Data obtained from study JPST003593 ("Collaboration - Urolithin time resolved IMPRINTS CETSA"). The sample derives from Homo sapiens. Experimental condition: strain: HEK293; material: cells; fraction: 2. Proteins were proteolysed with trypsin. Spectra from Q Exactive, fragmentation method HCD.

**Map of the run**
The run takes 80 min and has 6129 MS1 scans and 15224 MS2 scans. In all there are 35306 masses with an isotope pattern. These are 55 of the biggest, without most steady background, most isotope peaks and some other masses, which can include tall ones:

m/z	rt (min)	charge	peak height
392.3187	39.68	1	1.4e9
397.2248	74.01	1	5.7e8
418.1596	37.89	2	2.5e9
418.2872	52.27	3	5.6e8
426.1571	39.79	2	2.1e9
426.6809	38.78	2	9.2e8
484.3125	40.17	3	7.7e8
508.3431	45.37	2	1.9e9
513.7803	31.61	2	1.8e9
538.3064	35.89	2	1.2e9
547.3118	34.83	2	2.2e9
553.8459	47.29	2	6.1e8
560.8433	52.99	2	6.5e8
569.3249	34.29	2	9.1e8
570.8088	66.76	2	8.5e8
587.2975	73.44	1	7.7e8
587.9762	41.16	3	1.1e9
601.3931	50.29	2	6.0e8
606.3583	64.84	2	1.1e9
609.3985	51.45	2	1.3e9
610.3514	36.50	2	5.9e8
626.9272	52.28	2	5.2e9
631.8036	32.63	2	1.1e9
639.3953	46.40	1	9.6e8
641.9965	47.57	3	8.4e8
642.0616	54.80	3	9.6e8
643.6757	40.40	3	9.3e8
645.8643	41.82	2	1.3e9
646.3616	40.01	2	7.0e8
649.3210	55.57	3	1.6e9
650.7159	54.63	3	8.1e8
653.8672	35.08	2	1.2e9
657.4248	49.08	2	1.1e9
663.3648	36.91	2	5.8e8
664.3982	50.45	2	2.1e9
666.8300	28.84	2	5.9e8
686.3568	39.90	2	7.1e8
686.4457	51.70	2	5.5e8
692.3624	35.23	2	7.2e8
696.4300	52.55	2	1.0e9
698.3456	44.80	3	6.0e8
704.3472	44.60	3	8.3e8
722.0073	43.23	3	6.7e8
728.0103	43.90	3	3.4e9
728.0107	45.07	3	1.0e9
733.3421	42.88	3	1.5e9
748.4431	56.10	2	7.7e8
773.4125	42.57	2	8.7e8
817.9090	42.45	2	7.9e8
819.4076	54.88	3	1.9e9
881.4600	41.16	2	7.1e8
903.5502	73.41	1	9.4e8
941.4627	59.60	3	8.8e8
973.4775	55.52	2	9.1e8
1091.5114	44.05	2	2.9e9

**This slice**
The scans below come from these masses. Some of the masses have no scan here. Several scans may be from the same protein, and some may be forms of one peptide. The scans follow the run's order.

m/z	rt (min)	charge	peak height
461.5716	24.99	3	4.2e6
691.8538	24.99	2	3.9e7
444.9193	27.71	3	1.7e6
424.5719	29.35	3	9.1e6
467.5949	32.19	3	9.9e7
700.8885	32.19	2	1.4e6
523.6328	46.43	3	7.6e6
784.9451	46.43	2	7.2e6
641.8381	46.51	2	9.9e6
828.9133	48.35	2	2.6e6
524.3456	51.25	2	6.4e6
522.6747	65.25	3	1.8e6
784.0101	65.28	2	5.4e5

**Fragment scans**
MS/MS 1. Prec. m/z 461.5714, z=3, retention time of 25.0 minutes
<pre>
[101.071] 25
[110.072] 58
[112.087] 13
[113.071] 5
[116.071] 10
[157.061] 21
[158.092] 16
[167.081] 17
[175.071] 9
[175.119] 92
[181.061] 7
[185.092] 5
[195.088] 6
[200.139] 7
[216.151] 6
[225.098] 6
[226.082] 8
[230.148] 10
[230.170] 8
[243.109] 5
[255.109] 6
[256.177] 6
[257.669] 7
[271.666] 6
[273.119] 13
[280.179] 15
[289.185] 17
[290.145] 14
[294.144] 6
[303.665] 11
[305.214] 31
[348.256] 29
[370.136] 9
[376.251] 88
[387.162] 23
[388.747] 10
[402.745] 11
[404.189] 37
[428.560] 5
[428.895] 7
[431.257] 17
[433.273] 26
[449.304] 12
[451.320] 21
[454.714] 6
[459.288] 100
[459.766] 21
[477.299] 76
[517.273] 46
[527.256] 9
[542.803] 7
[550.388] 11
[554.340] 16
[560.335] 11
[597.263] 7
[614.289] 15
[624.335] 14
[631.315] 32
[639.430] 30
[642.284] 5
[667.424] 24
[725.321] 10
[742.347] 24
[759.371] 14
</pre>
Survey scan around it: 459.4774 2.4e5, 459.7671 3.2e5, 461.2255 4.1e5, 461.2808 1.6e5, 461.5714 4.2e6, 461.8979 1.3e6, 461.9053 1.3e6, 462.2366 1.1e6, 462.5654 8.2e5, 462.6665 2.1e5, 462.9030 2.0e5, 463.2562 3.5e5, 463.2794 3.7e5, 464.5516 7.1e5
Labelled peaks:
m/z 175.119: y1 +R
m/z 290.145: y2 +D
m/z 404.189: y3 +N
m/z 517.273: y4 +L
m/z 631.315: y5 +N
m/z 759.371: y6 +Q
m/z 376.251: b1 +[TMTpro]-A
m/z 477.299: b2 +T
m/z 624.335: b3 +M[Oxidation]
m/z 158.092: y1-NH3
m/z 273.119: y2-NH3
m/z 387.162: y3-NH3
m/z 614.289: y5-NH3
m/z 742.347: y6-NH3
m/z 459.288: b2-H2O
m/z 560.335: b3-CH4SO
m/z 348.256: a1
m/z 449.304: a2
m/z 243.109: internal QN
m/z 101.071: Q immonium
m/z 112.087: R-NH3 immonium
m/z 305.214: cleaved tag
Assignment: [TMTpro]-ATM[Oxidation]QNLNDR (secure)
Source protein: Keratin, type I cytoskeletal 17 (KRT17, Q04695) (or a close relative), a common contaminant

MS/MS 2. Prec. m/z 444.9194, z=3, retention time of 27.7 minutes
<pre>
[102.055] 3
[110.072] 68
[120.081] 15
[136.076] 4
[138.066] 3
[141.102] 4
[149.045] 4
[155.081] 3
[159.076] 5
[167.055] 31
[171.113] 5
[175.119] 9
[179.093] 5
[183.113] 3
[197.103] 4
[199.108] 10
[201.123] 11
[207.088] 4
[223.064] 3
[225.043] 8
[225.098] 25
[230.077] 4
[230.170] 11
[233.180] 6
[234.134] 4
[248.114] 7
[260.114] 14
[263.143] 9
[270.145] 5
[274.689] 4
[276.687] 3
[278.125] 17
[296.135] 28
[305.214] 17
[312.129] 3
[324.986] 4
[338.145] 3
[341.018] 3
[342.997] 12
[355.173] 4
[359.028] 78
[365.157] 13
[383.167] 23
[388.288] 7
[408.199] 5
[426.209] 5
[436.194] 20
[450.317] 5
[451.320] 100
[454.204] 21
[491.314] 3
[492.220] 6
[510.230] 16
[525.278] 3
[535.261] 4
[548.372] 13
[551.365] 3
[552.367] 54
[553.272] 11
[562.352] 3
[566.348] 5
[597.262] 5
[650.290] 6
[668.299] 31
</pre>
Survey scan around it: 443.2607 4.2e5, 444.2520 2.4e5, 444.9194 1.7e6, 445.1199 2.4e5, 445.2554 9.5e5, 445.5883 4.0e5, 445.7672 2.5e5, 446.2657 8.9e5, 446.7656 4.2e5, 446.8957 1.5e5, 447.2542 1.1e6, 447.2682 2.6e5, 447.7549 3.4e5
Labelled peaks:
m/z 451.320: y1 +K[TMTpro]
m/z 552.367: y2 +T
m/z 276.687: y2 2+
m/z 159.076: b2 +AS
m/z 296.135: b3 +H
m/z 383.167: b4 +S
m/z 454.204: b5 +A
m/z 553.272: b6 +V
m/z 668.299: b7 +D
m/z 278.125: b3-H2O
m/z 365.157: b4-H2O
m/z 436.194: b5-H2O
m/z 535.261: b6-H2O
m/z 650.290: b7-H2O
m/z 355.173: a4
m/z 426.209: a5
m/z 525.278: a6
m/z 171.113: internal AV
m/z 197.103: internal SH-CO
m/z 207.088: internal SH-H2O
m/z 225.098: internal SH
m/z 312.129: internal SHS
m/z 110.072: H immonium
m/z 305.214: cleaved tag
Assignment: ASHSAVDITK[TMTpro] (secure)
Source protein: Gephyrin (GPHN, Q9NQX3)

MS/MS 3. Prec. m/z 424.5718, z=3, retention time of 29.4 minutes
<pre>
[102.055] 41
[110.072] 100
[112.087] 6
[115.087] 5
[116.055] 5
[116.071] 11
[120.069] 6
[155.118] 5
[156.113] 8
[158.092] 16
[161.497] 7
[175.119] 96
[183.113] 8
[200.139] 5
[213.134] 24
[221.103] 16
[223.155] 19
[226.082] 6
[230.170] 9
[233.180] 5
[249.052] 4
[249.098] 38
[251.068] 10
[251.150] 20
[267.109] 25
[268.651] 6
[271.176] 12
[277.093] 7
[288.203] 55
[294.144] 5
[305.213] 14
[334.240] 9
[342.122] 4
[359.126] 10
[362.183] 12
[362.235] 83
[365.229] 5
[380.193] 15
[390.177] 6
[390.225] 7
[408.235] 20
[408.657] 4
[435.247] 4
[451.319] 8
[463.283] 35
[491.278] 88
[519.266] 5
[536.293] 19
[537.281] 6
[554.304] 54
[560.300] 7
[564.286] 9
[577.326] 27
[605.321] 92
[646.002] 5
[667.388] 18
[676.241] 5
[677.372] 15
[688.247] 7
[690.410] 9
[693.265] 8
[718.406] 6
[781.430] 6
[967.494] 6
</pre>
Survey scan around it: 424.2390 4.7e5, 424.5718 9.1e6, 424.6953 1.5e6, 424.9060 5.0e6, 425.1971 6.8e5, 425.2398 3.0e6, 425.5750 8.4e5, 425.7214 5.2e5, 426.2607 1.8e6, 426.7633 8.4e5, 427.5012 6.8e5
Labelled peaks:
m/z 175.119: y1 +R
m/z 288.203: y2 +L
m/z 213.134: y3 2+ +H
m/z 554.304: y4 +E
m/z 667.388: y5 +L
m/z 781.430: y6 +N
m/z 362.235: b1 +[TMTpro]-G
m/z 491.278: b2 +E
m/z 605.321: b3 +N
m/z 718.406: b4 +L
m/z 158.092: y1-NH3
m/z 271.176: y2-NH3
m/z 408.235: y3-NH3
m/z 536.293: y4-H2O
m/z 537.281: y4-NH3
m/z 268.651: y4-H2O 2+
m/z 334.240: a1
m/z 463.283: a2
m/z 577.326: a3
m/z 690.410: a4
m/z 223.155: internal HL-CO
m/z 249.098: internal EH-H2O
m/z 251.150: internal HL
m/z 267.109: internal EH
m/z 362.183: internal LEH-H2O
m/z 380.193: internal LEH
m/z 102.055: E immonium
m/z 110.072: H immonium
m/z 112.087: R-NH3 immonium
m/z 305.213: cleaved tag
Assignment: [TMTpro]-GENLEHLR (secure)
Source protein: Vesicle-associated membrane protein 8 (VAMP8, Q9BV40)

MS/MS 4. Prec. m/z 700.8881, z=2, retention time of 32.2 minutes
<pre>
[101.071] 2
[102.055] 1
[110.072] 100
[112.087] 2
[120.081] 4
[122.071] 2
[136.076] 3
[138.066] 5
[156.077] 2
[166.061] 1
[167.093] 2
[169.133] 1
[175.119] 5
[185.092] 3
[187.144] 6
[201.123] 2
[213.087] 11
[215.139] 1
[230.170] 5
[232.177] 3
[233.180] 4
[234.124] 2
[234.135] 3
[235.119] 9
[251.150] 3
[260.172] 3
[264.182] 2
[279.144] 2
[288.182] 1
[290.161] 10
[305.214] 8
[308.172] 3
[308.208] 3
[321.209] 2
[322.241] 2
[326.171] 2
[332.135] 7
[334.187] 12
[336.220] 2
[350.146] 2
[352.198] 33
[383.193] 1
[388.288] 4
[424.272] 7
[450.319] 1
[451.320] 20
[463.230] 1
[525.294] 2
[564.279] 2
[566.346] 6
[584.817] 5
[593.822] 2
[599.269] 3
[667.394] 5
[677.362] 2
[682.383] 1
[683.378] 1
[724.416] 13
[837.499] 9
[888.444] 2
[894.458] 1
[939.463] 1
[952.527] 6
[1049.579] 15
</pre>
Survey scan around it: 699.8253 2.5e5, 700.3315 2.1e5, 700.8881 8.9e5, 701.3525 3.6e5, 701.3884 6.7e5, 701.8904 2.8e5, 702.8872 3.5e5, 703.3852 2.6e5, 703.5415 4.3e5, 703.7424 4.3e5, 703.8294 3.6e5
Labelled peaks:
m/z 451.320: y1 +K[TMTpro]
m/z 566.346: y2 +D
m/z 667.394: y3 +T
m/z 724.416: y4 +G
m/z 837.499: y5 +L
m/z 952.527: y6 +D
m/z 1049.579: y7 +P
m/z 525.294: y7 2+
m/z 593.822: y8 2+ +H
m/z 215.139: b2 +TL
m/z 352.198: b3 +H
m/z 564.279: b5 +PD
m/z 677.362: b6 +L
m/z 584.817: y8-H2O 2+
m/z 334.187: b3-H2O
m/z 187.144: a2
m/z 185.092: internal PD-CO
m/z 213.087: internal PD
m/z 235.119: internal HP
m/z 251.150: internal LH
m/z 326.171: internal PDL
m/z 350.146: internal HPD
m/z 383.193: internal PDLG
m/z 463.230: internal LHPD
m/z 599.269: internal PDLGTD
m/z 110.072: H immonium
m/z 305.214: cleaved tag
Assignment: TLHPDLGTDK[TMTpro] (secure)
Source protein: L-lactate dehydrogenase A chain (LDHA, P00338)

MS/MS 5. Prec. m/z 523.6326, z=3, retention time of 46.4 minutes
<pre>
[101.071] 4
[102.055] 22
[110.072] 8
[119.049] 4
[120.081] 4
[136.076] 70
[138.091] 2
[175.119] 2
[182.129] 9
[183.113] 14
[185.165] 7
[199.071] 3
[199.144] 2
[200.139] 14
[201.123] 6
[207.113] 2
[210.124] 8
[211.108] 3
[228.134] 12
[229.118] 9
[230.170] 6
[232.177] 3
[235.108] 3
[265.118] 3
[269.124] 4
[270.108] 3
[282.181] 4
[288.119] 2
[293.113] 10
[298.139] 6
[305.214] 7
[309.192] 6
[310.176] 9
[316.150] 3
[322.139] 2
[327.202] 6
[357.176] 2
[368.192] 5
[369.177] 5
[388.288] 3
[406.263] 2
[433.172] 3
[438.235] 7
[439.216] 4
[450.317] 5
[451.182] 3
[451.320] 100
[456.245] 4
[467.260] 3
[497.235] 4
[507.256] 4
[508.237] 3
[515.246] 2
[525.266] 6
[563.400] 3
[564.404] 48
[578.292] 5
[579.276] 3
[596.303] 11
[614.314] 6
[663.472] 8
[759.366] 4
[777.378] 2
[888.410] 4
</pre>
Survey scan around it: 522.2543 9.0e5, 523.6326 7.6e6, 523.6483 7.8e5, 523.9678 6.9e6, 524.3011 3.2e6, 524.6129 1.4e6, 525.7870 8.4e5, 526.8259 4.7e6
Labelled peaks:
m/z 451.320: y1 +K[TMTpro]
m/z 564.404: y2 +I
m/z 663.472: y3 +V
m/z 228.134: b2 +QV
m/z 327.202: b3 +V
m/z 456.245: b4 +E
m/z 614.314: b6 +SA
m/z 777.378: b7 +Y
m/z 210.124: b2-H2O
m/z 211.108: b2-NH3
m/z 309.192: b3-H2O
m/z 310.176: b3-NH3
m/z 438.235: b4-H2O
m/z 439.216: b4-NH3
m/z 525.266: b5-H2O
m/z 596.303: b6-H2O
m/z 759.366: b7-H2O
m/z 888.410: b8-H2O
m/z 101.071: a1
m/z 200.139: a2
m/z 199.144: internal VV
m/z 201.123: internal VE-CO
m/z 207.113: internal AY-CO
m/z 229.118: internal VE
m/z 235.108: internal AY
m/z 265.118: internal YE-CO
m/z 270.108: internal ESA-H2O
m/z 288.119: internal ESA
m/z 293.113: internal YE
m/z 298.139: internal VES-H2O
m/z 316.150: internal VES
m/z 322.139: internal SAY
m/z 451.182: internal ESAY
m/z 102.055: E immonium
m/z 136.076: Y immonium
m/z 305.214: cleaved tag
Assignment: QVVESAYEVIK[TMTpro] (secure)
Source protein: L-lactate dehydrogenase A chain (LDHA, P00338)

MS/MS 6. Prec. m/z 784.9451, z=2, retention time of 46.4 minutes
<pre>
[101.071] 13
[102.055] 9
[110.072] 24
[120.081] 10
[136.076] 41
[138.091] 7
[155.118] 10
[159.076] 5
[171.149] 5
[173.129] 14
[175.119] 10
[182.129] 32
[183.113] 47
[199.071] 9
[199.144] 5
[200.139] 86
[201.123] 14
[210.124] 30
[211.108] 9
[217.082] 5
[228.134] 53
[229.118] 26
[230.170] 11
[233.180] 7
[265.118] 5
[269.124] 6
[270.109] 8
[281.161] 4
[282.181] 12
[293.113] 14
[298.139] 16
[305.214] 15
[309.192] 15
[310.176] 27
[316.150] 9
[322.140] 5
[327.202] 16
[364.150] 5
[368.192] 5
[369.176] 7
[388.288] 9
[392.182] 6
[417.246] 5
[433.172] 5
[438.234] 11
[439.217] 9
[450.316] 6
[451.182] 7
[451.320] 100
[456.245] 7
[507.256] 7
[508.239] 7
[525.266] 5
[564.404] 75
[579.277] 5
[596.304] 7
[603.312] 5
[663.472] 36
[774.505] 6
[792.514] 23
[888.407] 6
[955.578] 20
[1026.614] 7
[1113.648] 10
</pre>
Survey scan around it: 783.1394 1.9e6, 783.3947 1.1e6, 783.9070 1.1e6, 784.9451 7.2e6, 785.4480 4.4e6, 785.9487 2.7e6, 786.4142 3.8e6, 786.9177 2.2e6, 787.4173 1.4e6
The same neutral mass as scan 5, at another charge and at about the same time. Recurring here: that scan's b2, b3, b4, y1, y2 and y3.
Labelled peaks:
m/z 451.320: y1 +K[TMTpro]
m/z 564.404: y2 +I
m/z 663.472: y3 +V
m/z 792.514: y4 +E
m/z 955.578: y5 +Y
m/z 1026.614: y6 +A
m/z 1113.648: y7 +S
m/z 228.134: b2 +QV
m/z 327.202: b3 +V
m/z 456.245: b4 +E
m/z 774.505: y4-H2O
m/z 210.124: b2-H2O
m/z 211.108: b2-NH3
m/z 309.192: b3-H2O
m/z 310.176: b3-NH3
m/z 438.234: b4-H2O
m/z 439.217: b4-NH3
m/z 525.266: b5-H2O
m/z 596.304: b6-H2O
m/z 888.407: b8-H2O
m/z 101.071: a1
m/z 200.139: a2
m/z 159.076: internal SA
m/z 171.149: internal VV-CO
m/z 199.071: internal ES-H2O
m/z 199.144: internal VV
m/z 201.123: internal VE-CO
m/z 217.082: internal ES
m/z 229.118: internal VE
m/z 265.118: internal YE-CO
m/z 293.113: internal YE
m/z 298.139: internal VES-H2O
m/z 316.150: internal VES
m/z 322.140: internal SAY
m/z 364.150: internal AYE
m/z 392.182: internal YEV
m/z 451.182: internal ESAY
m/z 102.055: E immonium
m/z 136.076: Y immonium
m/z 305.214: cleaved tag
Assignment: QVVESAYEVIK[TMTpro] (secure)
Source protein: L-lactate dehydrogenase A chain (LDHA, P00338)

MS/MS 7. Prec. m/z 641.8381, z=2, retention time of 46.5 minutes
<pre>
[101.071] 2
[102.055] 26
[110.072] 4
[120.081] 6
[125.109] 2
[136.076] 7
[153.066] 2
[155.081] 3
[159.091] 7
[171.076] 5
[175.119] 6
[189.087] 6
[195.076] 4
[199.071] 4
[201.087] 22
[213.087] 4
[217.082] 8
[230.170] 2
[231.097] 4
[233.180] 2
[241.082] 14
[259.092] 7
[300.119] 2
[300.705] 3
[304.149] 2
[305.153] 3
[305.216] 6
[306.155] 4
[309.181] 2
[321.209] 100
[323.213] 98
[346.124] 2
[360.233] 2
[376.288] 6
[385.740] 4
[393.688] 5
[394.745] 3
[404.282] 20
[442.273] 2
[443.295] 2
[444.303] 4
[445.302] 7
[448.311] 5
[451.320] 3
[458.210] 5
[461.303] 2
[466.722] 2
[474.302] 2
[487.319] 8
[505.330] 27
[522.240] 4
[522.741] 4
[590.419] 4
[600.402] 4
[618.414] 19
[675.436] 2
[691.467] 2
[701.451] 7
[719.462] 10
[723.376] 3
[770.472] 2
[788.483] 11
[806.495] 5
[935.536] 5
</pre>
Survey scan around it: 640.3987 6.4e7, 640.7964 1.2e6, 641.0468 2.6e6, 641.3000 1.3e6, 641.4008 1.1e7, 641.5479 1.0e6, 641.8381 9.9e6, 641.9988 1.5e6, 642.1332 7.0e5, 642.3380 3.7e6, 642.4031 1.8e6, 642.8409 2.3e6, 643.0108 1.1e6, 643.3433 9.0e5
Labelled peaks:
m/z 404.282: b1 +[TMTpro]-V
m/z 505.330: b2 +T
m/z 618.414: b3 +L
m/z 719.462: b4 +T
m/z 806.495: b5 +S
m/z 935.536: b6 +E
m/z 201.087: y2-H2O
m/z 487.319: b2-H2O
m/z 600.402: b3-H2O
m/z 701.451: b4-H2O
m/z 788.483: b5-H2O
m/z 376.288: a1
m/z 590.419: a3
m/z 691.467: a4
m/z 346.124: internal SEE
m/z 102.055: E immonium
m/z 305.216: cleaved tag
Assignment: [TMTpro]-VTLTSEEEA (secure)
Source protein: L-lactate dehydrogenase A chain (LDHA, P00338)

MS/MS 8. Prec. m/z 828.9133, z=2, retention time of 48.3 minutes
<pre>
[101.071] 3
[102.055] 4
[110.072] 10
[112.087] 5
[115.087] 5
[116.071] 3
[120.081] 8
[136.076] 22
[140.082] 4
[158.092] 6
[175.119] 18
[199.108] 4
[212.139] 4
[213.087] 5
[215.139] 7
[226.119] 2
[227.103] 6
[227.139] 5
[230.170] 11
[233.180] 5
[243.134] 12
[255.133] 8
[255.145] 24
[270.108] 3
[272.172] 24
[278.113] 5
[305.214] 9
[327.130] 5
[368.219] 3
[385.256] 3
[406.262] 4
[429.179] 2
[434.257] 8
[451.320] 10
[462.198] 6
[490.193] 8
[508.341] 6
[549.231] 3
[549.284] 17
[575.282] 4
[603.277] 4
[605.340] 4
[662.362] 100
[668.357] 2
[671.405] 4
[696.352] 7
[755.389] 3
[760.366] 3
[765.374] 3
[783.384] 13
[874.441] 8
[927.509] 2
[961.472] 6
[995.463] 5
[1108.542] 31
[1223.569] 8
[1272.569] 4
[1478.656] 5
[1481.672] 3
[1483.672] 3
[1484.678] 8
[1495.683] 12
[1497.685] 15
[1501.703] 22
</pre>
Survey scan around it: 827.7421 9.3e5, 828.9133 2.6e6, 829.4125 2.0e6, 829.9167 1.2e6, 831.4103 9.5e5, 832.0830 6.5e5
Labelled peaks:
m/z 175.119: y1 +R
m/z 272.172: y2 +P
m/z 385.256: y3 +I
m/z 605.340: y5 +GY
m/z 662.362: y6 +G
m/z 874.441: y8 +PD
m/z 961.472: y9 +S
m/z 1108.542: y10 +F
m/z 1223.569: y11 +D
m/z 434.257: b1 +[TMTpro]-E
m/z 549.284: b2 +D
m/z 696.352: b3 +F
m/z 783.384: b4 +S
m/z 995.463: b6 +PD
m/z 1272.569: b9 +GGY
m/z 158.092: y1-NH3
m/z 255.145: y2-NH3
m/z 760.366: y7-NH3
m/z 603.277: y11-H2O 2+
m/z 765.374: b4-H2O
m/z 406.262: a1
m/z 668.357: a3
m/z 755.389: a4
m/z 213.087: internal PD
m/z 270.108: internal PDG
m/z 278.113: internal GGY
m/z 327.130: internal PDGG
m/z 490.193: internal PDGGY
m/z 102.055: E immonium
m/z 112.087: R-NH3 immonium
m/z 120.081: F immonium
m/z 136.076: Y immonium
m/z 305.214: cleaved tag
Assignment: [TMTpro]-EDFSPDGGYIPR (secure)
Source protein: Thioredoxin domain-containing protein 12 (TXNDC12, O95881)

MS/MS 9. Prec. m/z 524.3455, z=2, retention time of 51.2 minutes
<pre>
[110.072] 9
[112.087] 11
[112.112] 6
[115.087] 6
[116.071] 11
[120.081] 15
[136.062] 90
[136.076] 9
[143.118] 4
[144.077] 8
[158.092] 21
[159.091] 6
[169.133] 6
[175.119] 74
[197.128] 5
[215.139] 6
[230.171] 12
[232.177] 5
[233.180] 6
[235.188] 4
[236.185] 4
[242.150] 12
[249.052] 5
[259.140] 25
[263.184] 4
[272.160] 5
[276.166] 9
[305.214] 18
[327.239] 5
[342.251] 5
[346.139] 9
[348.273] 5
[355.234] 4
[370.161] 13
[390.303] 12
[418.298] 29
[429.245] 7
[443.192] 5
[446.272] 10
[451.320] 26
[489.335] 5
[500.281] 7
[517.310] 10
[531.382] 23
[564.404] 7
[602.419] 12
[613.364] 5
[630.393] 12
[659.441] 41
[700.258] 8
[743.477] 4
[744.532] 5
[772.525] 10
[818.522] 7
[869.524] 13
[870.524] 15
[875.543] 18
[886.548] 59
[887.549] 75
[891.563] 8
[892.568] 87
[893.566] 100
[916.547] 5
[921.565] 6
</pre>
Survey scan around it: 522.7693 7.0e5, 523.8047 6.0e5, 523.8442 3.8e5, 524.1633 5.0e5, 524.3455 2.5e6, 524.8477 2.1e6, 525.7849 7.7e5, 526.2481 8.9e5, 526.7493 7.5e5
Labelled peaks:
m/z 175.119: y1 +R
m/z 276.166: y2 +T
m/z 446.272: y4 +GL
m/z 517.310: y5 +A
m/z 630.393: y6 +I
m/z 418.298: b1 +[TMTpro]-L
m/z 531.382: b2 +I
m/z 602.419: b3 +A
m/z 659.441: b4 +G
m/z 772.525: b5 +L
m/z 158.092: y1-NH3
m/z 259.140: y2-NH3
m/z 429.245: y4-NH3
m/z 500.281: y5-NH3
m/z 613.364: y6-NH3
m/z 390.303: a1
m/z 744.532: a5
m/z 242.150: internal IAG
m/z 272.160: internal GLT
m/z 355.234: internal IAGL
m/z 112.087: R-NH3 immonium
m/z 305.214: cleaved tag
Assignment: [TMTpro]-LIAGLTR (uncertain) or [TMTpro]-LLAGLTR (uncertain) or [TMTpro]-ILAIGTR (outside chance)
Source protein: Cell division cycle protein 23 homolog (CDC23, Q9UJX2) (or a close relative)

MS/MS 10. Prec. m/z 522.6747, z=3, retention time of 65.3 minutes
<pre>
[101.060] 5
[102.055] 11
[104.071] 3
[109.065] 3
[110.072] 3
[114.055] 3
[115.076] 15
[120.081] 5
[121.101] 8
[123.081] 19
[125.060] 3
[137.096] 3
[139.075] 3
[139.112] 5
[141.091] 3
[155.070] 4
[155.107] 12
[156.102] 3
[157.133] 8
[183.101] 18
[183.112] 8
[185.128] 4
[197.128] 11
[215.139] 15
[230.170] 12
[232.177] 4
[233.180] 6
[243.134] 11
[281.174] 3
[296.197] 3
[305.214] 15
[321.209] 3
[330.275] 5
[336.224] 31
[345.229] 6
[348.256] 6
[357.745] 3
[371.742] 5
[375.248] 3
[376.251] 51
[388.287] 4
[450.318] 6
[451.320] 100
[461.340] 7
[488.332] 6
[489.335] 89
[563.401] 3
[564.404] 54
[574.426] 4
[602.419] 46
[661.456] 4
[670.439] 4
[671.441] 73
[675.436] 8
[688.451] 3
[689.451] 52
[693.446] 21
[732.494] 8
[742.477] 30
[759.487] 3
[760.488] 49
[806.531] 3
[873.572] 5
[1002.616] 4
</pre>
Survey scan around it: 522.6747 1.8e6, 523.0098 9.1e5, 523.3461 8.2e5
Labelled peaks:
m/z 451.320: y1 +K[TMTpro]
m/z 564.404: y2 +L
m/z 693.446: y3 +E
m/z 806.531: y4 +L
m/z 376.251: b1 +[TMTpro]-A
m/z 489.335: b2 +L
m/z 602.419: b3 +L
m/z 689.451: b4 +S
m/z 760.488: b5 +A
m/z 873.572: b6 +L
m/z 1002.616: b7 +E
m/z 675.436: y3-H2O
m/z 671.441: b4-H2O
m/z 742.477: b5-H2O
m/z 348.256: a1
m/z 461.340: a2
m/z 574.426: a3
m/z 661.456: a4
m/z 732.494: a5
m/z 157.133: internal AL-CO
m/z 185.128: internal AL
m/z 215.139: internal LE-CO
m/z 243.134: internal LE
m/z 102.055: E immonium
m/z 305.214: cleaved tag
Assignment: [TMTpro]-ALLSALELK[TMTpro] (secure)
Source protein: Centromere protein F (CENPF, P49454)

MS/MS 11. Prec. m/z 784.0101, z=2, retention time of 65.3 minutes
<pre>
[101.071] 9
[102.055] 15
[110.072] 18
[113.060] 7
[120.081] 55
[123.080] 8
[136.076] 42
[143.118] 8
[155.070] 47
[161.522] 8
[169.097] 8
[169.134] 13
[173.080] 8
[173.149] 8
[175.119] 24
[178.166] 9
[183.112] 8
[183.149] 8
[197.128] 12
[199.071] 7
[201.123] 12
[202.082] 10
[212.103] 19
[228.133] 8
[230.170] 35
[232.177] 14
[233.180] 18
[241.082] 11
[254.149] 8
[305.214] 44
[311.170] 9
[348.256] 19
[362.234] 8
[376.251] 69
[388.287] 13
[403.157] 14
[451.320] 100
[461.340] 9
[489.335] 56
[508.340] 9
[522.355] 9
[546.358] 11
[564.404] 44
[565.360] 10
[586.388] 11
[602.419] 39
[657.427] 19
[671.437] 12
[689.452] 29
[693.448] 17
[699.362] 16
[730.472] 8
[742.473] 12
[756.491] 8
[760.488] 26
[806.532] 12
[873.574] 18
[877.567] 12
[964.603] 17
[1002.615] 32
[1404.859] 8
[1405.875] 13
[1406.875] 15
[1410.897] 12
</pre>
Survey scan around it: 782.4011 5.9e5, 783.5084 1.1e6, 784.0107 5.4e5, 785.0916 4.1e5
Labelled peaks:
m/z 451.320: y1 +K[TMTpro]
m/z 564.404: y2 +L
m/z 693.448: y3 +E
m/z 806.532: y4 +L
m/z 877.567: y5 +A
m/z 964.603: y6 +S
m/z 376.251: b1 +[TMTpro]-A
m/z 489.335: b2 +L
m/z 602.419: b3 +L
m/z 689.452: b4 +S
m/z 760.488: b5 +A
m/z 873.574: b6 +L
m/z 1002.615: b7 +E
m/z 671.437: b4-H2O
m/z 742.473: b5-H2O
m/z 348.256: a1
m/z 461.340: a2
m/z 183.112: internal LS-H2O
m/z 201.123: internal LS
m/z 102.055: E immonium
m/z 305.214: cleaved tag
Assignment: [TMTpro]-ALLSALELK[TMTpro] selected as M+1 (secure)
Source protein: Centromere protein F (CENPF, P49454)

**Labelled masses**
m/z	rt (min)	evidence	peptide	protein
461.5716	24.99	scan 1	[TMTpro]-ATM[Oxidation]QNLNDR	KRT17 (or a close relative), a contaminant
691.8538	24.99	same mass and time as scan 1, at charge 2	[TMTpro]-ATM[Oxidation]QNLNDR	KRT17 (or a close relative), a contaminant
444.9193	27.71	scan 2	ASHSAVDITK[TMTpro]	GPHN
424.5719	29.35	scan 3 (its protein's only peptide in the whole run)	[TMTpro]-GENLEHLR	VAMP8 (rests on one peptide)
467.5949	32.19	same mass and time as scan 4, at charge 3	TLHPDLGTDK[TMTpro]	LDHA
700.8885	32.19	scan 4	TLHPDLGTDK[TMTpro]	LDHA
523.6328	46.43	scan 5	QVVESAYEVIK[TMTpro]	LDHA
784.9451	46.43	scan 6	QVVESAYEVIK[TMTpro]	LDHA
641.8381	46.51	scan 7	[TMTpro]-VTLTSEEEA	LDHA
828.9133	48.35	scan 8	[TMTpro]-EDFSPDGGYIPR	TXNDC12
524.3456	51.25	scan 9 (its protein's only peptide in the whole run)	[TMTpro]-LIAGLTR (I or L uncertain)	CDC23 (or a close relative) (rests on one peptide)
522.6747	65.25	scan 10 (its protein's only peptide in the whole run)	[TMTpro]-ALLSALELK[TMTpro]	CENPF (rests on one peptide)
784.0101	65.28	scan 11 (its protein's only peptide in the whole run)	[TMTpro]-ALLSALELK[TMTpro] selected as M+1	CENPF (rests on one peptide)

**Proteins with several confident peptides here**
- Scans 4, 5, 6 and 7: 3 peptides of L-lactate dehydrogenase A chain (LDHA, P00338). These scans cover residues 213-222, 233-243 and 306-314 of its 332 residues.